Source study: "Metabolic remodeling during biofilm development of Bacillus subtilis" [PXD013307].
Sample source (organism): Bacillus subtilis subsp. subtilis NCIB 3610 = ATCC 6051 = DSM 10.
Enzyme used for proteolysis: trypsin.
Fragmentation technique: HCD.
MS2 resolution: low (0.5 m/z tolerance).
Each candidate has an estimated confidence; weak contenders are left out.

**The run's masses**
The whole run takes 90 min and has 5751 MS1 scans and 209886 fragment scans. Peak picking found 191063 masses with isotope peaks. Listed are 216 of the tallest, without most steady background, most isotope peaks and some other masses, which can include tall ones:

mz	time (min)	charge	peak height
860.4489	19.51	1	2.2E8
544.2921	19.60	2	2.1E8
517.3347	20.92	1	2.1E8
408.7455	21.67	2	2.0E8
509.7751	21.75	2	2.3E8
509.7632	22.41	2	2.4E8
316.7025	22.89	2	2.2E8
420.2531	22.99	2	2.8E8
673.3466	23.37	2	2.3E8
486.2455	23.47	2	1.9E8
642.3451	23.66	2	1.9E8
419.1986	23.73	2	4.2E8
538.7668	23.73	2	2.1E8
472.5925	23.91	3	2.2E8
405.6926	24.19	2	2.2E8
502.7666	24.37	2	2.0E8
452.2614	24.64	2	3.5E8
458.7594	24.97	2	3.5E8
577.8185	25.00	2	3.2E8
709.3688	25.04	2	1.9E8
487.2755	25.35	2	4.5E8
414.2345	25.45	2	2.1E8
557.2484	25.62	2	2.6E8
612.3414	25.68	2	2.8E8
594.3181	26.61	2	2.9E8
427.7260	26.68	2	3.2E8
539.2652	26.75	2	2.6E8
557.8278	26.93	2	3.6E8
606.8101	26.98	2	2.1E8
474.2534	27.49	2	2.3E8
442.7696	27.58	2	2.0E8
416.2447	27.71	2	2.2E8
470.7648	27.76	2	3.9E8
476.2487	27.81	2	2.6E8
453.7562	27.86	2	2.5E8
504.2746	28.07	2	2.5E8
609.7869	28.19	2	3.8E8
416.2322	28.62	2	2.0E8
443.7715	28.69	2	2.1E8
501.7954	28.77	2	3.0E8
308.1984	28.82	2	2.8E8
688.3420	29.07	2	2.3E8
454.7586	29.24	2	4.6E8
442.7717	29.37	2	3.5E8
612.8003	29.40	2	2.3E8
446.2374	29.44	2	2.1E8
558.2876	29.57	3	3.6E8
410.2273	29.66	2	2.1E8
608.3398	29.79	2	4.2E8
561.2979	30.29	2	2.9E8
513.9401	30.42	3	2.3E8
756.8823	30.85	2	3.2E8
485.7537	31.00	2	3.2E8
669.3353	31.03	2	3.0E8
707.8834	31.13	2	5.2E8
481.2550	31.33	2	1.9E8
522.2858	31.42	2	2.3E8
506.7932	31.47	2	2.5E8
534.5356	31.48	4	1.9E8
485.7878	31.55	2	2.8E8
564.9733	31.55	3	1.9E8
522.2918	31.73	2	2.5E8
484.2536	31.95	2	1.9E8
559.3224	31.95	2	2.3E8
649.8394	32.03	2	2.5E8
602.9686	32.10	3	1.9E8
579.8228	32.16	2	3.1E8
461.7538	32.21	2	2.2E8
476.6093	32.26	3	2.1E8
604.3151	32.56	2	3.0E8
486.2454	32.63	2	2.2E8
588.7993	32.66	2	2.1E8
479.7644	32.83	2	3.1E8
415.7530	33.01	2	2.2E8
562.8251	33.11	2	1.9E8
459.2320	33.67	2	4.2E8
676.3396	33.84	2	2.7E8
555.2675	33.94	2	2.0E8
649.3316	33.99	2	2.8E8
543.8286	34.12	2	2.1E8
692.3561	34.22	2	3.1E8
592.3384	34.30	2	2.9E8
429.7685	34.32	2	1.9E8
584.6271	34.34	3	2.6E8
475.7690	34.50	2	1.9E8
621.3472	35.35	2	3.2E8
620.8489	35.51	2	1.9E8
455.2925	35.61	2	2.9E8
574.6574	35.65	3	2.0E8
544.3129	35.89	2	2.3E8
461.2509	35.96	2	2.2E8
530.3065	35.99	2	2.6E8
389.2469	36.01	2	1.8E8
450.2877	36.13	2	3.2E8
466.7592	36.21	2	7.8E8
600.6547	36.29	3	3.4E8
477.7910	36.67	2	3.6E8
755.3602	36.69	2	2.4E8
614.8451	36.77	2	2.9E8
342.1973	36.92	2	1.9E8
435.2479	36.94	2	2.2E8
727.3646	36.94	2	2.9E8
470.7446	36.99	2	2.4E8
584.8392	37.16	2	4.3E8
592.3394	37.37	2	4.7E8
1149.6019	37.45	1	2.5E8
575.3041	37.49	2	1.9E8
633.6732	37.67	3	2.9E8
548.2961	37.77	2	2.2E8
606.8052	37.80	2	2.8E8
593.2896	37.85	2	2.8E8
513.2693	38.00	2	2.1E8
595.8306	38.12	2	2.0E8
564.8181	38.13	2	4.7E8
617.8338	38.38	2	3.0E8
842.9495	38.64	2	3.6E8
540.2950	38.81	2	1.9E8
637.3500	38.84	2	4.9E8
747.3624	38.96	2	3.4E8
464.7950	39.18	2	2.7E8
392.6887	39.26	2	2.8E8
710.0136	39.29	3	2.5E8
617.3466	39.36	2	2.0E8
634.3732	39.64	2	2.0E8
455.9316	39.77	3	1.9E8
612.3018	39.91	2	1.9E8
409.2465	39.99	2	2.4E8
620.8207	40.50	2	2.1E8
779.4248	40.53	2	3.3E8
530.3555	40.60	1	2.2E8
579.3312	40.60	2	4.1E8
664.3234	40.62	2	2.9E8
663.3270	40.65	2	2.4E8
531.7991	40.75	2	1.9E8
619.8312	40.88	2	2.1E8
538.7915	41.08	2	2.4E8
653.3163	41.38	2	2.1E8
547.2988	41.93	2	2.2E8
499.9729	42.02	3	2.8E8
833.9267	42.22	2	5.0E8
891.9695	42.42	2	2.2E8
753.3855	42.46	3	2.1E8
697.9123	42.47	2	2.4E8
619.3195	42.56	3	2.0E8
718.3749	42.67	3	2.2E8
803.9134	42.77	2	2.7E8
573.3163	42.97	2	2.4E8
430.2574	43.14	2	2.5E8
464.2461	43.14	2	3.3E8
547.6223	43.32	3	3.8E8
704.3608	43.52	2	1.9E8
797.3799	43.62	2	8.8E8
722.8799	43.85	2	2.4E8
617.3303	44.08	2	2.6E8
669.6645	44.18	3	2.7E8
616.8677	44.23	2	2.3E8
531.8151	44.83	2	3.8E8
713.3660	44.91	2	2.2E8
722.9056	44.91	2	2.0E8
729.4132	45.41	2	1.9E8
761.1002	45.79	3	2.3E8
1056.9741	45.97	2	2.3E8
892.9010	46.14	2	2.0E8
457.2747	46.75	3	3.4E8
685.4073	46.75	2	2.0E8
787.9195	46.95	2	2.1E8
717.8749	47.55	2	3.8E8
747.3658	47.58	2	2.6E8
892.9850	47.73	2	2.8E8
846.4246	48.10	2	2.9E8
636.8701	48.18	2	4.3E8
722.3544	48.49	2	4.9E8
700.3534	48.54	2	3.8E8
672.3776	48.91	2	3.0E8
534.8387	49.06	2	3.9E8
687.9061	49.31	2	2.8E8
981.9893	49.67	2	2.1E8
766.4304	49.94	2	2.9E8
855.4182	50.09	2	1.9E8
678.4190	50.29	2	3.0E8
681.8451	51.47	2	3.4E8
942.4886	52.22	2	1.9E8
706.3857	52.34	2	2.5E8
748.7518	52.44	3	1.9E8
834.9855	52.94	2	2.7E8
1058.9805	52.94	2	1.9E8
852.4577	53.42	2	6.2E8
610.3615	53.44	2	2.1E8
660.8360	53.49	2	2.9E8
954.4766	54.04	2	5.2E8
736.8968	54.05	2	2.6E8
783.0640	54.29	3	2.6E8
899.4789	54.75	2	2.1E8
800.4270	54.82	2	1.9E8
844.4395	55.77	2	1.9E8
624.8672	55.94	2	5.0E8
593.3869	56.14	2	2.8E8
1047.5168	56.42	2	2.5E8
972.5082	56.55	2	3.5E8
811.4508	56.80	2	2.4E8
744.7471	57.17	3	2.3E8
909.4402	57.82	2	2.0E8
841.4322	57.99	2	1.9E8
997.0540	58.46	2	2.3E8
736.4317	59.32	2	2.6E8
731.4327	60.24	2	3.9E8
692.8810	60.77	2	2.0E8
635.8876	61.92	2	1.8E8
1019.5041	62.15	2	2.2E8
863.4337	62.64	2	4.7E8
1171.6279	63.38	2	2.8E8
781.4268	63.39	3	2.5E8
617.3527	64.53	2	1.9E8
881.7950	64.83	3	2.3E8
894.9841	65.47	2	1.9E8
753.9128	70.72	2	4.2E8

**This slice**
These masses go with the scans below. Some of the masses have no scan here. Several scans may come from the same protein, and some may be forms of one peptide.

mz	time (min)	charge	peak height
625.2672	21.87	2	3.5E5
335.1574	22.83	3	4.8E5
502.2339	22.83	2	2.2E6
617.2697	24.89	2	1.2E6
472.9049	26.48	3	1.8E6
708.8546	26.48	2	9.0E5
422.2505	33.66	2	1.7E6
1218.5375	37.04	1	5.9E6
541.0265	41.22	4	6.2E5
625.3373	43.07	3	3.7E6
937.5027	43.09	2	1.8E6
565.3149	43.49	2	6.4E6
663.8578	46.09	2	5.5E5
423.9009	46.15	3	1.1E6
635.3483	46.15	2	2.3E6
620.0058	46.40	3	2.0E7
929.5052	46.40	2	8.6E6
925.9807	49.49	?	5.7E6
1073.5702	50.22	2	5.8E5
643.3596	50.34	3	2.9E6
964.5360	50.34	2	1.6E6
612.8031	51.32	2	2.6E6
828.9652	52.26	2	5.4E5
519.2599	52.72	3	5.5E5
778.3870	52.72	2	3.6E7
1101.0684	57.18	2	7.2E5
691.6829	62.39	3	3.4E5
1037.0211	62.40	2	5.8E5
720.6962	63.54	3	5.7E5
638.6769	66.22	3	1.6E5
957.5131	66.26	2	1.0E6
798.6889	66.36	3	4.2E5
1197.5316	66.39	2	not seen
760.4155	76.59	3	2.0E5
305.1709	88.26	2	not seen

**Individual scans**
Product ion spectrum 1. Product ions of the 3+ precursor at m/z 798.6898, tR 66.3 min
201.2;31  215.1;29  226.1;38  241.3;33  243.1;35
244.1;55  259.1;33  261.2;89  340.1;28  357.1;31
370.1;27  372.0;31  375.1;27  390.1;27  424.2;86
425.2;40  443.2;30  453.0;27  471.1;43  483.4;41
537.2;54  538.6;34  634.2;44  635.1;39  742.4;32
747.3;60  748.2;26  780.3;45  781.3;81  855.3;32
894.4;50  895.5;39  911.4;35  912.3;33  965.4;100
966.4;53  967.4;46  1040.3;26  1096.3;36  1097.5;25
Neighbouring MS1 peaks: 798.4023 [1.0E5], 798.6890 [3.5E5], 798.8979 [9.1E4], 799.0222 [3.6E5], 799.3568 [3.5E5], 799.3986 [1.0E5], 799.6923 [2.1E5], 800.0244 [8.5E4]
Candidates, best first:
* DAFHYLFAMEEEMNEIYNK [firm, 99%]
Protein: Uncharacterized ABC transporter ATP-binding protein YfmM (yfmM, O34512)
Fragment assignments: y(2)-H2O at 243.1 | y(2) at 261.2 | y(3) at 424.2 | b(4)-H2O at 453.0 | b(4) at 471.1 | b(8)++ at 483.4 | y(4) at 537.2 | b(5) at 634.2 | b(12)++ at 742.4 | b(6) at 747.3 | b(6) iso1 at 748.2 | y(6) at 780.3 | b(7) at 894.4 | y(7) at 911.4 | b(8) at 965.4 | b(8) iso1 at 966.4 | y(8) at 1040.3 | b(9) at 1096.3 | b(9) iso1 at 1097.5

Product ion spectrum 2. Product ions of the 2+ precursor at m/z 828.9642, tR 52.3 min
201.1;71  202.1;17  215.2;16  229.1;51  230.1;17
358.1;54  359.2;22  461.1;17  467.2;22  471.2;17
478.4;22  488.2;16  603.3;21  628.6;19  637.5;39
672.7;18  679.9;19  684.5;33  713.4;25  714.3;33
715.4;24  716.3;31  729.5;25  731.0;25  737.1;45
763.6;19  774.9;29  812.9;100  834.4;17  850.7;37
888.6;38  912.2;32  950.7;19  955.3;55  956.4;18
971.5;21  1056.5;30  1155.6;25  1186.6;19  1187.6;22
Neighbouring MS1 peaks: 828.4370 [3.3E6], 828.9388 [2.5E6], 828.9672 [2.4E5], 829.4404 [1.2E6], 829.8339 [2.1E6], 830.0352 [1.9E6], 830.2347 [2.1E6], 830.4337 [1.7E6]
Candidates, best first:
* AEIRENMIIQVGKR [speculative, 30%]
Fragment assignments: b(2) at 201.1 | y(11)++ at 672.7 | b(6) at 713.4 | y(10) at 1187.6

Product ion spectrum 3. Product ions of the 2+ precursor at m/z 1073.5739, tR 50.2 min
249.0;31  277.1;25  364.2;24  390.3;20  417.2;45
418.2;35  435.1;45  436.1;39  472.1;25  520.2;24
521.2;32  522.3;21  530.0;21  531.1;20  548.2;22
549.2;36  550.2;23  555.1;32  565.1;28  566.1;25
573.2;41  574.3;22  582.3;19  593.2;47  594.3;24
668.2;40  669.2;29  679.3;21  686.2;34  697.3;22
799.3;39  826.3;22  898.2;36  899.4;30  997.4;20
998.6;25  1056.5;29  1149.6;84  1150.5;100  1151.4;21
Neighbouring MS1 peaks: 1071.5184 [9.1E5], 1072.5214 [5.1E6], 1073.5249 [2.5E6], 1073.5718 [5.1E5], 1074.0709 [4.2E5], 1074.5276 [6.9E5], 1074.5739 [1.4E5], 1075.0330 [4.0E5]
Candidates, best first:
* NGYHTILVVPVASSDGFITR [good, 90%]
Protein: Probable phosphatase YqeG (yqeG, P54452)
Fragment assignments: b(4) at 472.1 | b(5)-H2O at 555.1 | b(5) at 573.2 | y(5) at 593.2 | y(5) iso1 at 594.3 | b(6)-H2O at 668.2 | b(6) at 686.2 | b(7) at 799.3 | b(8) at 898.2 | b(9) at 997.4 | y(11) at 1149.6

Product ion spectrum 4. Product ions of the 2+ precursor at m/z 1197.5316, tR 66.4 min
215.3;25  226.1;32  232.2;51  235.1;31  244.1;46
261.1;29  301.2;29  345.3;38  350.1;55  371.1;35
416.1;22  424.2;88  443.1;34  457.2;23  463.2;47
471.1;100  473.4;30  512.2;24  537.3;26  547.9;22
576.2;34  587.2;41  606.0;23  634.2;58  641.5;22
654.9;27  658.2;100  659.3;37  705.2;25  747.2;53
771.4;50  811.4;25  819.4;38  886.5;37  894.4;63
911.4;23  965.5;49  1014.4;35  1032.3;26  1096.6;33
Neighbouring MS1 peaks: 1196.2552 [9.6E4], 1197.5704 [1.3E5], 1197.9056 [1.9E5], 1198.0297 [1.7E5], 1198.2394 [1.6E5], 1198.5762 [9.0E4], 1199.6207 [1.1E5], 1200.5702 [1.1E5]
Same neutral mass as scan 1, at another charge and at about the same time. Shared peaks include that scan's b(6), b(7), b(8), b(9), y(2), y(3), y(4) and y(7).
Candidates, best first:
* DAFHYLFAMEEEMNEIYNK [firm, 99%]
Protein: Uncharacterized ABC transporter ATP-binding protein YfmM (yfmM, O34512)
Fragment assignments: y(2) at 261.1 | y(3) at 424.2 | b(4) at 471.1 | y(4) at 537.3 | b(5) at 634.2 | b(6) at 747.2 | b(7) at 894.4 | y(7) at 911.4 | b(8) at 965.5 | b(9) at 1096.6

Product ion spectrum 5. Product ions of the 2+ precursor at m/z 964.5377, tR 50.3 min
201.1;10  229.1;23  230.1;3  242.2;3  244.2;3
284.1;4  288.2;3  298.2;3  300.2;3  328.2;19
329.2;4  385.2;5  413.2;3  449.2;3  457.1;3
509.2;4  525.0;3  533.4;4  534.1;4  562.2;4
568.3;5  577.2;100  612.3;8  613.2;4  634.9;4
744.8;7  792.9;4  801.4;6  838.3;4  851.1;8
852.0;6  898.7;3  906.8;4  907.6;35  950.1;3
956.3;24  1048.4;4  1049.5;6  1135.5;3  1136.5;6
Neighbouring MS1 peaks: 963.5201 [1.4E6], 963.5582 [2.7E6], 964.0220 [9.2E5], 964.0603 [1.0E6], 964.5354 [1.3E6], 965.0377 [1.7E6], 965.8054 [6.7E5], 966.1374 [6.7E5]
Candidates, best first:
* DLVIGYDSPLSRPLNLR [firm, 99%]
Protein: Uncharacterized ABC transporter ATP-binding protein YfmM (yfmM, O34512)
Fragment assignments: a(2) at 201.1 | b(2) at 229.1 | y(2) at 288.2 | a(3) at 300.2 | b(3) at 328.2 | y(3)-NH3 at 385.2 | a(4) at 413.2 | y(9)++ at 533.4 | y(10)++ at 577.2 | y(5) at 612.3 | y(5) iso1 at 613.2

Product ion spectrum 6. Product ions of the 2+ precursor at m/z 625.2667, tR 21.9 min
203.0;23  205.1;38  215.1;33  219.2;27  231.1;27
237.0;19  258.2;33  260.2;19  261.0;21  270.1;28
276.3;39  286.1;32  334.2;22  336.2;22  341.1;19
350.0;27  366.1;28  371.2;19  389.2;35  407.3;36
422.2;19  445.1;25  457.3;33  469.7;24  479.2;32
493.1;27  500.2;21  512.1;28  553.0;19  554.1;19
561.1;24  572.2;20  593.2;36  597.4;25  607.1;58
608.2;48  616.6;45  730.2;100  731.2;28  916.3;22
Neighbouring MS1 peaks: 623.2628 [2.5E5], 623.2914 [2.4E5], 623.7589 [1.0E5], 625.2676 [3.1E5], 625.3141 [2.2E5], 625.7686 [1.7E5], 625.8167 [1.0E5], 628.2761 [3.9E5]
Candidates, best first:
* M(+15.99)GEADPDELEK [firm, 99%]
Protein: Uncharacterized ABC transporter ATP-binding protein YfmM (yfmM, O34512)
Fragment assignments: b(2) at 205.1 | y(2) at 276.3 | b(3) at 334.2 | y(3)-H2O at 371.2 | y(3) at 389.2 | prec-H2O++ at 616.6 | y(6) at 730.2 | y(6) iso1 at 731.2 | y(8) at 916.3

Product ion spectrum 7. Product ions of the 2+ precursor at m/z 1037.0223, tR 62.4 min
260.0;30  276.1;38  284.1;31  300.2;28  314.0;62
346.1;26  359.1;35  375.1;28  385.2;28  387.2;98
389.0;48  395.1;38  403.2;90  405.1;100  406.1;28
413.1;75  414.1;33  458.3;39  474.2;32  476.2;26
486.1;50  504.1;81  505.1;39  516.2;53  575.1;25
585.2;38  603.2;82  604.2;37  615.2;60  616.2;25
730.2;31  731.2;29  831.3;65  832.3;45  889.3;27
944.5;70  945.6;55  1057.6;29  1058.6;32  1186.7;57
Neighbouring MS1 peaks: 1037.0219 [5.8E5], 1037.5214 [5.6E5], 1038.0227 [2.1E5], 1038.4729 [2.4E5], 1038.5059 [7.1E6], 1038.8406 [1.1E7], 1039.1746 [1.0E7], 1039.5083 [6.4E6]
Candidates, best first:
* EDC(+57.02)VVIGDQLLTDVLGGNR [firm, 99%]
Protein: Probable phosphatase YqeG (yqeG, P54452)
Fragment assignments: y(3) at 346.1 | y(4)-H2O at 385.2 | y(4) at 403.2 | b(3) at 405.1 | b(3) iso1 at 406.1 | a(4) at 476.2 | b(4)-H2O at 486.1 | b(4) at 504.1 | y(5) at 516.2 | a(5) at 575.1 | b(5)-H2O at 585.2 | b(5) at 603.2 | b(5) iso1 at 604.2 | y(6) at 615.2 | y(6) iso1 at 616.2 | y(7) at 730.2 | y(8) at 831.3 | y(8) iso1 at 832.3 | y(9) at 944.5 | y(10) at 1057.6

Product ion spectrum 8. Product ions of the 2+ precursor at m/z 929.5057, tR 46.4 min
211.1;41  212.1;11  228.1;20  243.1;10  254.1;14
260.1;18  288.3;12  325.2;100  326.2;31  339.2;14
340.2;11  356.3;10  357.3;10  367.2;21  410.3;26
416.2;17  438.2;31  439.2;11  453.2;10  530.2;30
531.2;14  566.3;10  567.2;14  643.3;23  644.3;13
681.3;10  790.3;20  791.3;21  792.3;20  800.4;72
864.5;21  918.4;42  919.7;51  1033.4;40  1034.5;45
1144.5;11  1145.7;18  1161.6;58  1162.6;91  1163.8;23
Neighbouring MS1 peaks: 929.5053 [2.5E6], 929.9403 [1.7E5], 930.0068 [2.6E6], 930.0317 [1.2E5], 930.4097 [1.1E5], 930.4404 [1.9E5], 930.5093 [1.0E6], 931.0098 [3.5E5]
Candidates, best first:
* MKPINIQDQFLNQIR [firm, 99%]
Protein: RNA-binding protein Hfq (hfq, O31796)
Fragment assignments: b(2)-NH3 at 243.1 | b(2) at 260.1 | y(2) at 288.3 | b(3)-H2O at 339.2 | y(3) at 416.2 | b(4)-NH3 at 453.2 | y(4) at 530.2 | b(5)-H2O at 566.3 | b(5)-NH3 at 567.2 | y(5) at 643.3 | y(5) iso1 at 644.3 | y(6) at 790.3 | y(13)++ at 800.4 | y(7) at 918.4 | y(8) at 1033.4 | y(9)-NH3 at 1144.5 | y(9) at 1161.6

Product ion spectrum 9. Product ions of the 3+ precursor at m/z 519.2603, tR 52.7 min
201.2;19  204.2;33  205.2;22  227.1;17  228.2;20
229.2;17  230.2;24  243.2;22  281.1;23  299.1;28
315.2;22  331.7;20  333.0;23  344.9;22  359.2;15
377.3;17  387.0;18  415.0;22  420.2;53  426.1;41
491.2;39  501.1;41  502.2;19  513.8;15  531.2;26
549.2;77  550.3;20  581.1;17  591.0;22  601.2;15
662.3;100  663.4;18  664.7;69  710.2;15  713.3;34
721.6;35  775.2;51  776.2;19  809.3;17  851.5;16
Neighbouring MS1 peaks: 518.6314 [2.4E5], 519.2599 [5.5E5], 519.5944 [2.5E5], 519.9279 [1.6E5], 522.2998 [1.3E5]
Candidates, best first:
* GFDNFTVLLESEGK [firm, 99%]
Protein: RNA-binding protein Hfq (hfq, O31796)
Fragment assignments: y(2) at 204.2 | y(3)-H2O at 315.2 | y(6)++ at 331.7 | y(3) at 333.0 | y(4) at 420.2 | y(5)-H2O at 531.2 | y(5) at 549.2 | y(5) iso1 at 550.3 | b(5) at 581.1 | y(6) at 662.3 | y(6) iso1 at 663.4 | y(7) at 775.2 | y(7) iso1 at 776.2

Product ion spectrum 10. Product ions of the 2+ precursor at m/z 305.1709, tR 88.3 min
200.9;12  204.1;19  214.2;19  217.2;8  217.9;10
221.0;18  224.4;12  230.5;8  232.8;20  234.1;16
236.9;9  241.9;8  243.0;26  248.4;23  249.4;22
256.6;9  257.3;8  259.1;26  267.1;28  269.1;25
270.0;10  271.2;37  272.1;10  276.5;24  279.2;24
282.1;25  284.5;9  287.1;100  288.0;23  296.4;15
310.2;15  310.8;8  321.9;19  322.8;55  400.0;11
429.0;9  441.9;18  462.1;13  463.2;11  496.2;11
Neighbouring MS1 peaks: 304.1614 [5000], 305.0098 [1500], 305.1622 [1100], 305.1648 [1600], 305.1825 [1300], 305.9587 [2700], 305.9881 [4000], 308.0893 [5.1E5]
Candidates, best first: unidentified

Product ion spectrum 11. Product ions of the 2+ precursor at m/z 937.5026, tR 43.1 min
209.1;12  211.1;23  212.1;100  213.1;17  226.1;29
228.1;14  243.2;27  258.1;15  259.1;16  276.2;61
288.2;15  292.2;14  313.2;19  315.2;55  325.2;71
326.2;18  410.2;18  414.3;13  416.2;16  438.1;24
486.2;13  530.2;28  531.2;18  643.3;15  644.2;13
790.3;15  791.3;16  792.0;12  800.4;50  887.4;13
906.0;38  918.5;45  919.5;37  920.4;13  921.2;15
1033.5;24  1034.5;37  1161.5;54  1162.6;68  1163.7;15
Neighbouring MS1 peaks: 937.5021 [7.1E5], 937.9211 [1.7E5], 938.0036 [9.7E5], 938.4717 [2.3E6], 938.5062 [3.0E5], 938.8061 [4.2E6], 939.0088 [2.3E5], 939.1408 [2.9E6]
Against scan 8, this peptide measures about 15.99 Da heavier. Recurring here: that scan's y(3), y(4), y(5), y(6), y(7), y(8), y(9) and y(13)++. Shifted by that mass: that scan's b(2) to 276.2.
Candidates, best first:
* M(+15.99)KPINIQDQFLNQIR [firm, 99%]
Protein: RNA-binding protein Hfq (hfq, O31796)
Fragment assignments: b(2)-H2O at 258.1 | b(2)-NH3 at 259.1 | b(2) at 276.2 | y(2) at 288.2 | y(3) at 416.2 | b(4) at 486.2 | y(4) at 530.2 | y(5) at 643.3 | y(6) at 790.3 | y(13)++ at 800.4 | y(7) at 918.5 | y(8) at 1033.5 | y(9) at 1161.5

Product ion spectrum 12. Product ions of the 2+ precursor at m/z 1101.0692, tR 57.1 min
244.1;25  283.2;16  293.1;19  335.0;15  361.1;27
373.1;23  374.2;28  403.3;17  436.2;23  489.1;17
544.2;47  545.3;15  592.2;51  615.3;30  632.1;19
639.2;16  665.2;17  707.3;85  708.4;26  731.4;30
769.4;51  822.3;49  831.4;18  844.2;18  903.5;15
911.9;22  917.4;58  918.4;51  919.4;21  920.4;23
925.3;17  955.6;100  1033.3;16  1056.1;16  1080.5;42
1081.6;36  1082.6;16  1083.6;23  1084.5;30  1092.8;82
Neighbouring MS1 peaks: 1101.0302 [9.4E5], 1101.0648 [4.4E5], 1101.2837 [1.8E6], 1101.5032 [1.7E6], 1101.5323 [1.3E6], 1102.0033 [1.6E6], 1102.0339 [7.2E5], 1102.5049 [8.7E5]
Compared with scan 7, this peptide measures about 128.09 Da heavier. Recurring here: scan 7's y(4), y(6) and y(8). Moved by the same mass: scan 7's b(4) to 632.1 (b(5) here), b(5) to 731.4 (b(6) here).
Candidates, best first:
* KEDC(+57.02)VVIGDQLLTDVLGGNR [good, 90%]
Protein: Probable phosphatase YqeG (yqeG, P54452)
Fragment assignments: b(3) at 373.1 | y(4) at 403.3 | y(6) at 615.3 | b(5) at 632.1 | b(6) at 731.4 | y(8) at 831.4 | b(7) at 844.2 | prec-NH3++ at 1092.8

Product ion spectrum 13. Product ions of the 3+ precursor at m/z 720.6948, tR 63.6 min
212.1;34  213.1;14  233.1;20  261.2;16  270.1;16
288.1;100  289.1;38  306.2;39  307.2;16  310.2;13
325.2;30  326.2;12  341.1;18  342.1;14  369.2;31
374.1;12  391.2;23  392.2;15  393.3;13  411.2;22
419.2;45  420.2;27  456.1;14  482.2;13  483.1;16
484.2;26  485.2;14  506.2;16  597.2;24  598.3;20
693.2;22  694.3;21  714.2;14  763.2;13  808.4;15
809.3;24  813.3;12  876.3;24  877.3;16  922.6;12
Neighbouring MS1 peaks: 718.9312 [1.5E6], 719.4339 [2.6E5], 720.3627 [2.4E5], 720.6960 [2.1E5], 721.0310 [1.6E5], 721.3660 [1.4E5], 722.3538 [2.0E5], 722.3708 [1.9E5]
Candidates, best first:
* SDRFDAAIIEDIVAEGYFK isolated at M+1 [tentative, 40%]
Protein: Arginine-binding extracellular protein ArtP (artP, P54535), if the peptide is right
Fragment assignments: b(3)-H2O at 341.1 | b(4) at 506.2 | b(7) at 763.2 | y(7) at 813.3 | b(8) at 876.3 | b(8) iso1 at 877.3

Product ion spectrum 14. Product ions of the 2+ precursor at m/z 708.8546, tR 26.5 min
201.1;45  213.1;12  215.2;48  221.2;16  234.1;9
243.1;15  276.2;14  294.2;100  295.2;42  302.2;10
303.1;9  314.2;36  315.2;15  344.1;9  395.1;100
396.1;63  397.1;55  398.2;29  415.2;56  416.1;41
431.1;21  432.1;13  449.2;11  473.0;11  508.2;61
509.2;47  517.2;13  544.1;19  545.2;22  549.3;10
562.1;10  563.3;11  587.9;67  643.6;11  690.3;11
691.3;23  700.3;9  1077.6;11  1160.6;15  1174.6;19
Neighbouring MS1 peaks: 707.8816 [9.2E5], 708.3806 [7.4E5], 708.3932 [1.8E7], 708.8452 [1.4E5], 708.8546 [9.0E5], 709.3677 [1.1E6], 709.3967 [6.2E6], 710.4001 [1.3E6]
Candidates, best first:
* LEPDEGKVEWSK [good, 90%]
Protein: Uncharacterized ABC transporter ATP-binding protein YfmM (yfmM, O34512)
Fragment assignments: a(2) at 215.2 | y(2) at 234.1 | b(2) at 243.1 | y(4) at 549.3 | y(10)++ at 587.9 | y(9) at 1077.6 | y(10) at 1174.6

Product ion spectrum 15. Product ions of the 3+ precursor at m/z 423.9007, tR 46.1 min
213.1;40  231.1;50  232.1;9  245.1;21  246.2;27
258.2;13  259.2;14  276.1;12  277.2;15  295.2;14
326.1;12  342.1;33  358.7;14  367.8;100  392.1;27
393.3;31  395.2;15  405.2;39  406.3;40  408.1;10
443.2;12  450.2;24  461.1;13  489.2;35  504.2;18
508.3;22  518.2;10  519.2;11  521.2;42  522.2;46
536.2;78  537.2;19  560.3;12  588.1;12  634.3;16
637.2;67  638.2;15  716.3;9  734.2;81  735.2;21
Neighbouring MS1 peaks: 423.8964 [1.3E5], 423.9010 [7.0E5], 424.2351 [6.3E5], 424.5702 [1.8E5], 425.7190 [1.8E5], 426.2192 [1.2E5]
Candidates, best first:
* KFFLPDEFVK [firm, 99%]
Protein: Probable phosphatase YqeG (yqeG, P54452)
Fragment assignments: y(2) at 246.2 | b(2)-H2O at 258.2 | b(2) at 276.1 | y(6)++ at 367.8 | y(3) at 393.3 | a(3) at 395.2 | b(4)-H2O at 518.2 | b(4)-NH3 at 519.2 | y(4) at 522.2 | b(4) at 536.2 | b(4) iso1 at 537.2 | y(5) at 637.2 | y(5) iso1 at 638.2 | y(6) at 734.2 | y(6) iso1 at 735.2

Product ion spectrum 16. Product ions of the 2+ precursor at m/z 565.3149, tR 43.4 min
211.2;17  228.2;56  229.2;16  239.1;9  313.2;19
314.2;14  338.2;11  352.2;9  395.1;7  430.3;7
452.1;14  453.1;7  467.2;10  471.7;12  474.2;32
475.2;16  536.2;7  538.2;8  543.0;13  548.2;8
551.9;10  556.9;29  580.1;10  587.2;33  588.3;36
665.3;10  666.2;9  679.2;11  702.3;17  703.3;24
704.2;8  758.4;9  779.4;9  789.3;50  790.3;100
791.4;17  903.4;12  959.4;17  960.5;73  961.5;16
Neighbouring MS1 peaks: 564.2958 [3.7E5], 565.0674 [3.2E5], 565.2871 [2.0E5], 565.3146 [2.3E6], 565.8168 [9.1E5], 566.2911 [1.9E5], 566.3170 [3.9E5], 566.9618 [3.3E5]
Candidates, best first:
* GLGLSDIGLER [firm, 99%]
Protein: Uncharacterized ABC transporter ATP-binding protein YfmM (yfmM, O34512)
Fragment assignments: b(3) at 228.2 | a(4) at 313.2 | y(7)++ at 395.1 | y(4) at 474.2 | b(6) at 543.0 | y(5) at 587.2 | y(6) at 702.3 | y(7) at 789.3 | y(9) at 959.4

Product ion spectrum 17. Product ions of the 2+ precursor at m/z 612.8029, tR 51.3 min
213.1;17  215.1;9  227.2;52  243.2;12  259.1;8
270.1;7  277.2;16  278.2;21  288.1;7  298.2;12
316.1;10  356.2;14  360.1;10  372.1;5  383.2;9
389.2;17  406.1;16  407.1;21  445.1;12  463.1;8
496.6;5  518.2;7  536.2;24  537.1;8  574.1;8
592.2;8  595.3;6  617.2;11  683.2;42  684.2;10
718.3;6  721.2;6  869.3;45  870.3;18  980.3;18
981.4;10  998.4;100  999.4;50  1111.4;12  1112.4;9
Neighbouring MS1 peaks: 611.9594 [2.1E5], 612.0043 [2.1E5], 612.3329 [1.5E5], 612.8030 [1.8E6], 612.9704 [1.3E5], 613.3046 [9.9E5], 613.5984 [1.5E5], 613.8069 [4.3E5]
Candidates, best first:
* LIEWFEEMK [firm, 99%]
Protein: Probable phosphatase YqeG (yqeG, P54452)
Fragment assignments: b(2) at 227.2 | y(2) at 278.2 | b(3) at 356.2 | y(3)-H2O at 389.2 | y(3) at 407.1 | y(4)-H2O at 518.2 | y(4) at 536.2 | y(4) iso1 at 537.1 | y(5) at 683.2 | y(5) iso1 at 684.2 | y(6) at 869.3 | y(6) iso1 at 870.3 | y(7)-H2O at 980.3 | y(7) at 998.4 | y(7) iso1 at 999.4 | y(8) at 1111.4 | y(8) iso1 at 1112.4

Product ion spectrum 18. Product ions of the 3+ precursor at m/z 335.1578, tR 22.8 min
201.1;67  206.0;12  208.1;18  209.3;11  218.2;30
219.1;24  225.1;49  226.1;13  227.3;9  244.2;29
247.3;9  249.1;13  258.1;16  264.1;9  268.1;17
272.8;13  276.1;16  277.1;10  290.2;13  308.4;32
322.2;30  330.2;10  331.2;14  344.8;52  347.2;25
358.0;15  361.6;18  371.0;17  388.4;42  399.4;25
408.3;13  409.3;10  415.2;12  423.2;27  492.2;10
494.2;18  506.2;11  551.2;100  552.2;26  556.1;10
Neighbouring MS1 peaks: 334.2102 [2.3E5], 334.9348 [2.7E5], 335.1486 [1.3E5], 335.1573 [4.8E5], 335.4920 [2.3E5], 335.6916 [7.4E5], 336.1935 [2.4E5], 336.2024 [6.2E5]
Candidates, best first:
* DLSHGFGDR [firm, 99%]
Protein: Uncharacterized ABC transporter ATP-binding protein YfmM (yfmM, O34512)
Fragment assignments: a(2) at 201.1 | b(4)-H2O++ at 218.2 | y(5)++ at 276.1 | y(2) at 290.2 | y(6)++ at 344.8 | y(3) at 347.2 | y(7)++ at 388.4 | b(8)++ at 415.2 | y(4) at 494.2 | y(5) at 551.2 | y(5) iso1 at 552.2

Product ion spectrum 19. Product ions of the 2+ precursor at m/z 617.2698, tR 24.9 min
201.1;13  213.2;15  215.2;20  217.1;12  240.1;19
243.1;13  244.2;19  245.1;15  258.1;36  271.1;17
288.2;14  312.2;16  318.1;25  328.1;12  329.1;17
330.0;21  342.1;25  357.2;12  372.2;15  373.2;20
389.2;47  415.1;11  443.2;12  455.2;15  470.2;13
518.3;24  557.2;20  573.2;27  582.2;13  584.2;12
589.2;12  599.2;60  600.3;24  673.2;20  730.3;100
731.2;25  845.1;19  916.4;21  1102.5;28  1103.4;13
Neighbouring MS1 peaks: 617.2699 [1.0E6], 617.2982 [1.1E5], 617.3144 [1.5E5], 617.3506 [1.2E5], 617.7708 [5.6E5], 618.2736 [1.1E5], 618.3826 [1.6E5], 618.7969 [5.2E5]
Against scan 6, this peptide measures about 15.99 Da lighter. The peaks in common include scan 6's y(3), y(6) and y(8). Shifted by that mass: that scan's b(3) to 318.1.
Candidates, best first:
* MGEADPDELEK [firm, 99%]
Protein: Uncharacterized ABC transporter ATP-binding protein YfmM (yfmM, O34512)
Fragment assignments: y(2)-H2O at 258.1 | b(3) at 318.1 | y(3)-NH3 at 372.2 | y(3) at 389.2 | y(4) at 518.3 | y(6) at 730.3 | y(6) iso1 at 731.2 | y(8) at 916.4 | y(10) at 1102.5 | y(10) iso1 at 1103.4

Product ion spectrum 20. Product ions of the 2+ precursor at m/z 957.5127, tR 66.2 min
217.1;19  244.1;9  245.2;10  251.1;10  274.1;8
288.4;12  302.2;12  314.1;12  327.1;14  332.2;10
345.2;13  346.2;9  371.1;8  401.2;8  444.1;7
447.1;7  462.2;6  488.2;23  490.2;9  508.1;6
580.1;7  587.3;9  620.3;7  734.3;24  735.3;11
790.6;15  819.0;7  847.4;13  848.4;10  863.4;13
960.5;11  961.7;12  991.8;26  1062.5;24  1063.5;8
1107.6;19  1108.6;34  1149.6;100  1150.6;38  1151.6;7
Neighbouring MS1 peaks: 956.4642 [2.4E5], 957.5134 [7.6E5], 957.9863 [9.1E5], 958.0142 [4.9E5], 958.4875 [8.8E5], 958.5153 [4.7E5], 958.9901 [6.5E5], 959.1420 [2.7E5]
Candidates, best first:
* ENTYVTVFLLNGFQLR [firm, 99%]
Protein: RNA-binding protein Hfq (hfq, O31796)
Fragment assignments: b(2) at 244.1 | y(2) at 288.4 | b(3)-H2O at 327.1 | b(3) at 345.2 | b(4)-H2O at 490.2 | b(4) at 508.1 | y(5) at 620.3 | y(6) at 734.3 | y(6) iso1 at 735.3 | y(7) at 847.4 | y(8) at 960.5 | y(9) at 1107.6

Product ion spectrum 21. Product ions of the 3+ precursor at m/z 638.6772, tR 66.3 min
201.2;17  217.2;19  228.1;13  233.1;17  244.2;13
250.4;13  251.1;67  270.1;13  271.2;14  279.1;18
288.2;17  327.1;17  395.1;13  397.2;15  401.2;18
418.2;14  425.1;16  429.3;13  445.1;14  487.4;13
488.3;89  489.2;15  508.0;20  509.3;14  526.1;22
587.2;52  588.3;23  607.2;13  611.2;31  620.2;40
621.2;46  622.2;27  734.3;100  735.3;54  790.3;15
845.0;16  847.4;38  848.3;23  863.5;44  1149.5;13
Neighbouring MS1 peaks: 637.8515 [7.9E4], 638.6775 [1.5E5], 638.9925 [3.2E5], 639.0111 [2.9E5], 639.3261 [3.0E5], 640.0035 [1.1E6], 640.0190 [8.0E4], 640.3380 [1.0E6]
The same neutral mass as scan 20, in a different charge state and at about the same time. Shared peaks include that scan's b(4), y(2), y(5), y(6) and y(7).
Candidates, best first:
* ENTYVTVFLLNGFQLR [good, 90%]
Protein: RNA-binding protein Hfq (hfq, O31796)
Fragment assignments: y(2)-H2O at 270.1 | y(2)-NH3 at 271.2 | y(2) at 288.2 | b(3)-H2O at 327.1 | b(4) at 508.0 | b(5) at 607.2 | y(5) at 620.2 | y(6) at 734.3 | y(6) iso1 at 735.3 | b(7)-NH3 at 790.3 | y(7) at 847.4 | y(7) iso1 at 848.3

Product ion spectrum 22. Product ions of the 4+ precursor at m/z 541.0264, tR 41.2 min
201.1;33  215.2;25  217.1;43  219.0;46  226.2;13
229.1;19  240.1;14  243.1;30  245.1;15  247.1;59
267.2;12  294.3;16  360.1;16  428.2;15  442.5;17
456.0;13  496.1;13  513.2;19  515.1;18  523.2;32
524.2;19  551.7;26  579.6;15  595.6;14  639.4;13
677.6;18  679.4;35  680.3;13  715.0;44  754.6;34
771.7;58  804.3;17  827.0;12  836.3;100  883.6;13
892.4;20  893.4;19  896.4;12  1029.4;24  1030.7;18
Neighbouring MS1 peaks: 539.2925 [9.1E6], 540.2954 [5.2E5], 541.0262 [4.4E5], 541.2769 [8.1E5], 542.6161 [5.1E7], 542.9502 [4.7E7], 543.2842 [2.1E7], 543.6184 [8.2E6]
Candidates, best first:
* MDMIELAAEKPKPEFHFK [firm, 99%]
Protein: Uncharacterized ABC transporter ATP-binding protein YfmM (yfmM, O34512)
Fragment assignments: a(2) at 219.0 | b(2)-H2O at 229.1 | b(2) at 247.1 | y(2) at 294.3 | b(3)-H2O at 360.1 | y(9)++ at 579.6 | y(15)+++ at 595.6 | y(17)+++ at 677.6 | y(11)++ or b(12)++ at 679.4 | y(12)++ at 715.0 | y(13)++ at 771.7 | y(6) or b(7) at 804.3 | y(14)-H2O++ at 827.0 | y(14)++ at 836.3 | y(15)-H2O++ at 883.6 | y(15)++ at 892.4 | y(8) at 1029.4

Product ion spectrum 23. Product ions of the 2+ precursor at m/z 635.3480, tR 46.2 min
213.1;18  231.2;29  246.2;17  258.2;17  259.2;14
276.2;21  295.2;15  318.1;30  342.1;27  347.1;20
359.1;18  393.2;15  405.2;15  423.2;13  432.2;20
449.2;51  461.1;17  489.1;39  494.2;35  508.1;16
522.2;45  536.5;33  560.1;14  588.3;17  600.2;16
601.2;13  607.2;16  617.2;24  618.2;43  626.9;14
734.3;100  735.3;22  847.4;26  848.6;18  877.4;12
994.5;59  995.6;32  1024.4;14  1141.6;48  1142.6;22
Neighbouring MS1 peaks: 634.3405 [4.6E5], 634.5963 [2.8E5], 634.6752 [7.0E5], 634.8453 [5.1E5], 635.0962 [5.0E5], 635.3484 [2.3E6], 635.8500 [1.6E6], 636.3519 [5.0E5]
Same neutral mass as scan 15, in a different charge state and at about the same time. Recurring here: that scan's b(2), b(4), y(2), y(3), y(4) and y(6).
Candidates, best first:
* KFFLPDEFVK [firm, 99%]
Protein: Probable phosphatase YqeG (yqeG, P54452)
Fragment assignments: y(2) at 246.2 | b(2)-H2O at 258.2 | b(2) at 276.2 | y(3) at 393.2 | b(3)-H2O at 405.2 | b(3) at 423.2 | a(4) at 508.1 | y(4) at 522.2 | b(4) at 536.5 | y(6) at 734.3 | y(6) iso1 at 735.3 | y(7) at 847.4 | b(7) at 877.4 | y(8) at 994.5 | y(8) iso1 at 995.6 | b(8) at 1024.4 | y(9) at 1141.6 | y(9) iso1 at 1142.6

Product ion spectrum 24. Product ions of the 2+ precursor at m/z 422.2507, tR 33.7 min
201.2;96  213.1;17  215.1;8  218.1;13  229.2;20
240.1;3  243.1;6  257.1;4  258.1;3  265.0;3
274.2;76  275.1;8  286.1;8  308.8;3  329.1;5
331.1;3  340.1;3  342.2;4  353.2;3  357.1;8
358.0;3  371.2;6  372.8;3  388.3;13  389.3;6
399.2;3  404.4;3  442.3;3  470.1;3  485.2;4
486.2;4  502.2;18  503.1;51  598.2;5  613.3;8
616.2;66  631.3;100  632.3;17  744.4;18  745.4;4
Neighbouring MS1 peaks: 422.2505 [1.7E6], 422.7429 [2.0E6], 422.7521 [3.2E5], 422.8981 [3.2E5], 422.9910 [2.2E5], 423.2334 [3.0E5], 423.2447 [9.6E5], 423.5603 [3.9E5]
Candidates, best first:
* VIELDVR [good, 90%]
Protein: Uncharacterized HTH-type transcriptional regulator YydK (yydK, Q45591)
Fragment assignments: b(2) at 213.1 | y(2)-NH3 at 257.1 | y(2) at 274.2 | b(3) at 342.2 | y(3)-H2O at 371.2 | y(4)-NH3 at 485.2 | y(4) at 502.2 | y(5)-H2O at 613.3 | y(5) at 631.3 | y(5) iso1 at 632.3 | y(6) at 744.4 | y(6) iso1 at 745.4

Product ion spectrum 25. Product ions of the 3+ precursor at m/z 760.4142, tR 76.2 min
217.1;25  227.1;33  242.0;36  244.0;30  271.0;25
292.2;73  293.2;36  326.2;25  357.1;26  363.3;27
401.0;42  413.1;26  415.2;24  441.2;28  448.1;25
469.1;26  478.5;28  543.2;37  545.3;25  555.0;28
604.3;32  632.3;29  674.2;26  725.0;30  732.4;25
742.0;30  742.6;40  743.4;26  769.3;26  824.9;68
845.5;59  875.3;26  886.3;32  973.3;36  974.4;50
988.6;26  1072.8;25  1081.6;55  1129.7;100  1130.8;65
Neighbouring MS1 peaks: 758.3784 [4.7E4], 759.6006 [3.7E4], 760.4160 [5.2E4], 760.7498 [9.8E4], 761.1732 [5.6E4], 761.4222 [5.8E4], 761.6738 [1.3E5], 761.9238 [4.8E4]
Candidates, best first: no reliable match

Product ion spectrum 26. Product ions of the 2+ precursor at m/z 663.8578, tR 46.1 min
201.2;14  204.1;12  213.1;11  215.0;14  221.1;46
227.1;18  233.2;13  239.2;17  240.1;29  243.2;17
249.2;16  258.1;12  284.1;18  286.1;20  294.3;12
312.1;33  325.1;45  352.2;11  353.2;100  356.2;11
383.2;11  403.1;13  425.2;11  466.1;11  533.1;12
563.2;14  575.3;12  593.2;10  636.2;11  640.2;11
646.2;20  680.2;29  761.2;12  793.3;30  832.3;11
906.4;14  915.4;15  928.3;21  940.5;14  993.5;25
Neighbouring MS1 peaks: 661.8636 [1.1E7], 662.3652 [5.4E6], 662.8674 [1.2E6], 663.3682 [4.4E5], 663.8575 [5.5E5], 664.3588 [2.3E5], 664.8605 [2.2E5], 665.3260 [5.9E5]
Candidates, best first:
* GYISLLSNQGFK [firm, 99%]
Protein: Uncharacterized HTH-type transcriptional regulator YydK (yydK, Q45591)
Fragment assignments: b(2) at 221.1 | b(4)-H2O at 403.1 | y(5) at 593.2 | y(6) at 680.2 | y(7) at 793.3 | y(8) at 906.4 | y(9) at 993.5

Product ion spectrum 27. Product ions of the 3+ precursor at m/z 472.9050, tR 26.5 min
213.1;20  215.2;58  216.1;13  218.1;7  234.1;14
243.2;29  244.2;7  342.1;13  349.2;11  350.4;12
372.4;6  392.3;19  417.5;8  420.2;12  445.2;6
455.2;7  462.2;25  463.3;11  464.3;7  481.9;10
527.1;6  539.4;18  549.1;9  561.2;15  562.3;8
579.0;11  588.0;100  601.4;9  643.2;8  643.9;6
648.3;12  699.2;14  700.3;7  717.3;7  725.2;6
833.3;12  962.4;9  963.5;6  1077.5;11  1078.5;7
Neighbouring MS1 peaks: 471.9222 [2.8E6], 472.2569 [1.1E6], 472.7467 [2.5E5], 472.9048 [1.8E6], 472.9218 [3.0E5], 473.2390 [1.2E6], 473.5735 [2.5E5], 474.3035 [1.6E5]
The same neutral mass as scan 14, at another charge and at about the same time. Recurring here: that scan's b(2), y(2), y(4), y(9) and y(10)++.
Candidates, best first:
* LEPDEGKVEWSK [firm, 99%]
Protein: Uncharacterized ABC transporter ATP-binding protein YfmM (yfmM, O34512)
Fragment assignments: a(2) at 215.2 | y(2) at 234.1 | b(2) at 243.2 | y(10)+++ at 392.3 | y(7)++ at 417.5 | y(3) at 420.2 | b(4) at 455.2 | y(8)++ at 481.9 | y(9)++ at 539.4 | y(4) at 549.1 | y(10)-H2O++ at 579.0 | y(10)++ at 588.0 | y(11)-H2O++ at 643.2 | y(5) at 648.3 | y(7) at 833.3 | y(8) at 962.4 | y(8) iso1 at 963.5 | y(9) at 1077.5 | y(9) iso1 at 1078.5

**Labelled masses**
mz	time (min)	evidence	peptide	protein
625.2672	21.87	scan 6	M(+15.99)GEADPDELEK	yfmM
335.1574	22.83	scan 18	DLSHGFGDR	yfmM
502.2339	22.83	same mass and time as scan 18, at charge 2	DLSHGFGDR	yfmM
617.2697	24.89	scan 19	MGEADPDELEK	yfmM
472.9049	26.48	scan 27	LEPDEGKVEWSK	yfmM
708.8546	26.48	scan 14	LEPDEGKVEWSK	yfmM
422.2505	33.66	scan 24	VIELDVR	yydK
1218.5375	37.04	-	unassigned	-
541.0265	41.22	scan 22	MDMIELAAEKPKPEFHFK	yfmM
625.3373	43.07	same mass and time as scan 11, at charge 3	M(+15.99)KPINIQDQFLNQIR	hfq
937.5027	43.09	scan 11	M(+15.99)KPINIQDQFLNQIR	hfq
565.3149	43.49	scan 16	GLGLSDIGLER	yfmM
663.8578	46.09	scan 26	GYISLLSNQGFK	yydK
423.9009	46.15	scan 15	KFFLPDEFVK	yqeG
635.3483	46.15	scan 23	KFFLPDEFVK	yqeG
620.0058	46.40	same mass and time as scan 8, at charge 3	MKPINIQDQFLNQIR	hfq
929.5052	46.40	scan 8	MKPINIQDQFLNQIR	hfq
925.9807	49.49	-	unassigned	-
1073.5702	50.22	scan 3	NGYHTILVVPVASSDGFITR	yqeG
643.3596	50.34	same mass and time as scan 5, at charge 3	DLVIGYDSPLSRPLNLR	yfmM
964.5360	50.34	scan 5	DLVIGYDSPLSRPLNLR	yfmM
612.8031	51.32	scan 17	LIEWFEEMK	yqeG
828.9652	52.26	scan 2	AEIRENMIIQVGKR (only a guess)	-
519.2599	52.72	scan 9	GFDNFTVLLESEGK	hfq
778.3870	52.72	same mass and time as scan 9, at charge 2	GFDNFTVLLESEGK	hfq
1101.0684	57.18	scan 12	KEDC(+57.02)VVIGDQLLTDVLGGNR	yqeG
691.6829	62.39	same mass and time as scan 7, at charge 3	EDC(+57.02)VVIGDQLLTDVLGGNR	yqeG
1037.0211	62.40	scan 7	EDC(+57.02)VVIGDQLLTDVLGGNR	yqeG
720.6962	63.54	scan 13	SDRFDAAIIEDIVAEGYFK isolated at M+1 (only a guess)	artP, if the peptide is right
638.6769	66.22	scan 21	ENTYVTVFLLNGFQLR	hfq
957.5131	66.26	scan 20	ENTYVTVFLLNGFQLR	hfq
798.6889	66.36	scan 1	DAFHYLFAMEEEMNEIYNK	yfmM
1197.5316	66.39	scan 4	DAFHYLFAMEEEMNEIYNK	yfmM
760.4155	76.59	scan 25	unassigned	-
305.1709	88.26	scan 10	unassigned	-

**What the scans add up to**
- Scans 1, 4, 5, 6, 14, 16, 18, 19, 22 and 27: 7 peptides of Uncharacterized ABC transporter ATP-binding protein YfmM (yfmM, O34512). These scans cover residues 8-16, 53-64, 89-118, 148-158, 299-316 and 330-346 of its 518 residues.
- Scans 3, 7, 12, 15, 17 and 23: 5 peptides of Probable phosphatase YqeG (yqeG, P54452). These scans cover residues 4-13, 51-59 and 110-149 of its 172 residues.
- Scans 8, 9, 11, 20 and 21: 3 peptides of RNA-binding protein Hfq (hfq, O31796). These scans cover residues 1-15, 17-32 and 37-50 of its 73 residues.
- Scans 24 and 26: 2 peptides of Uncharacterized HTH-type transcriptional regulator YydK (yydK, Q45591). These scans cover residues 73-84 and 96-102 of its 236 residues.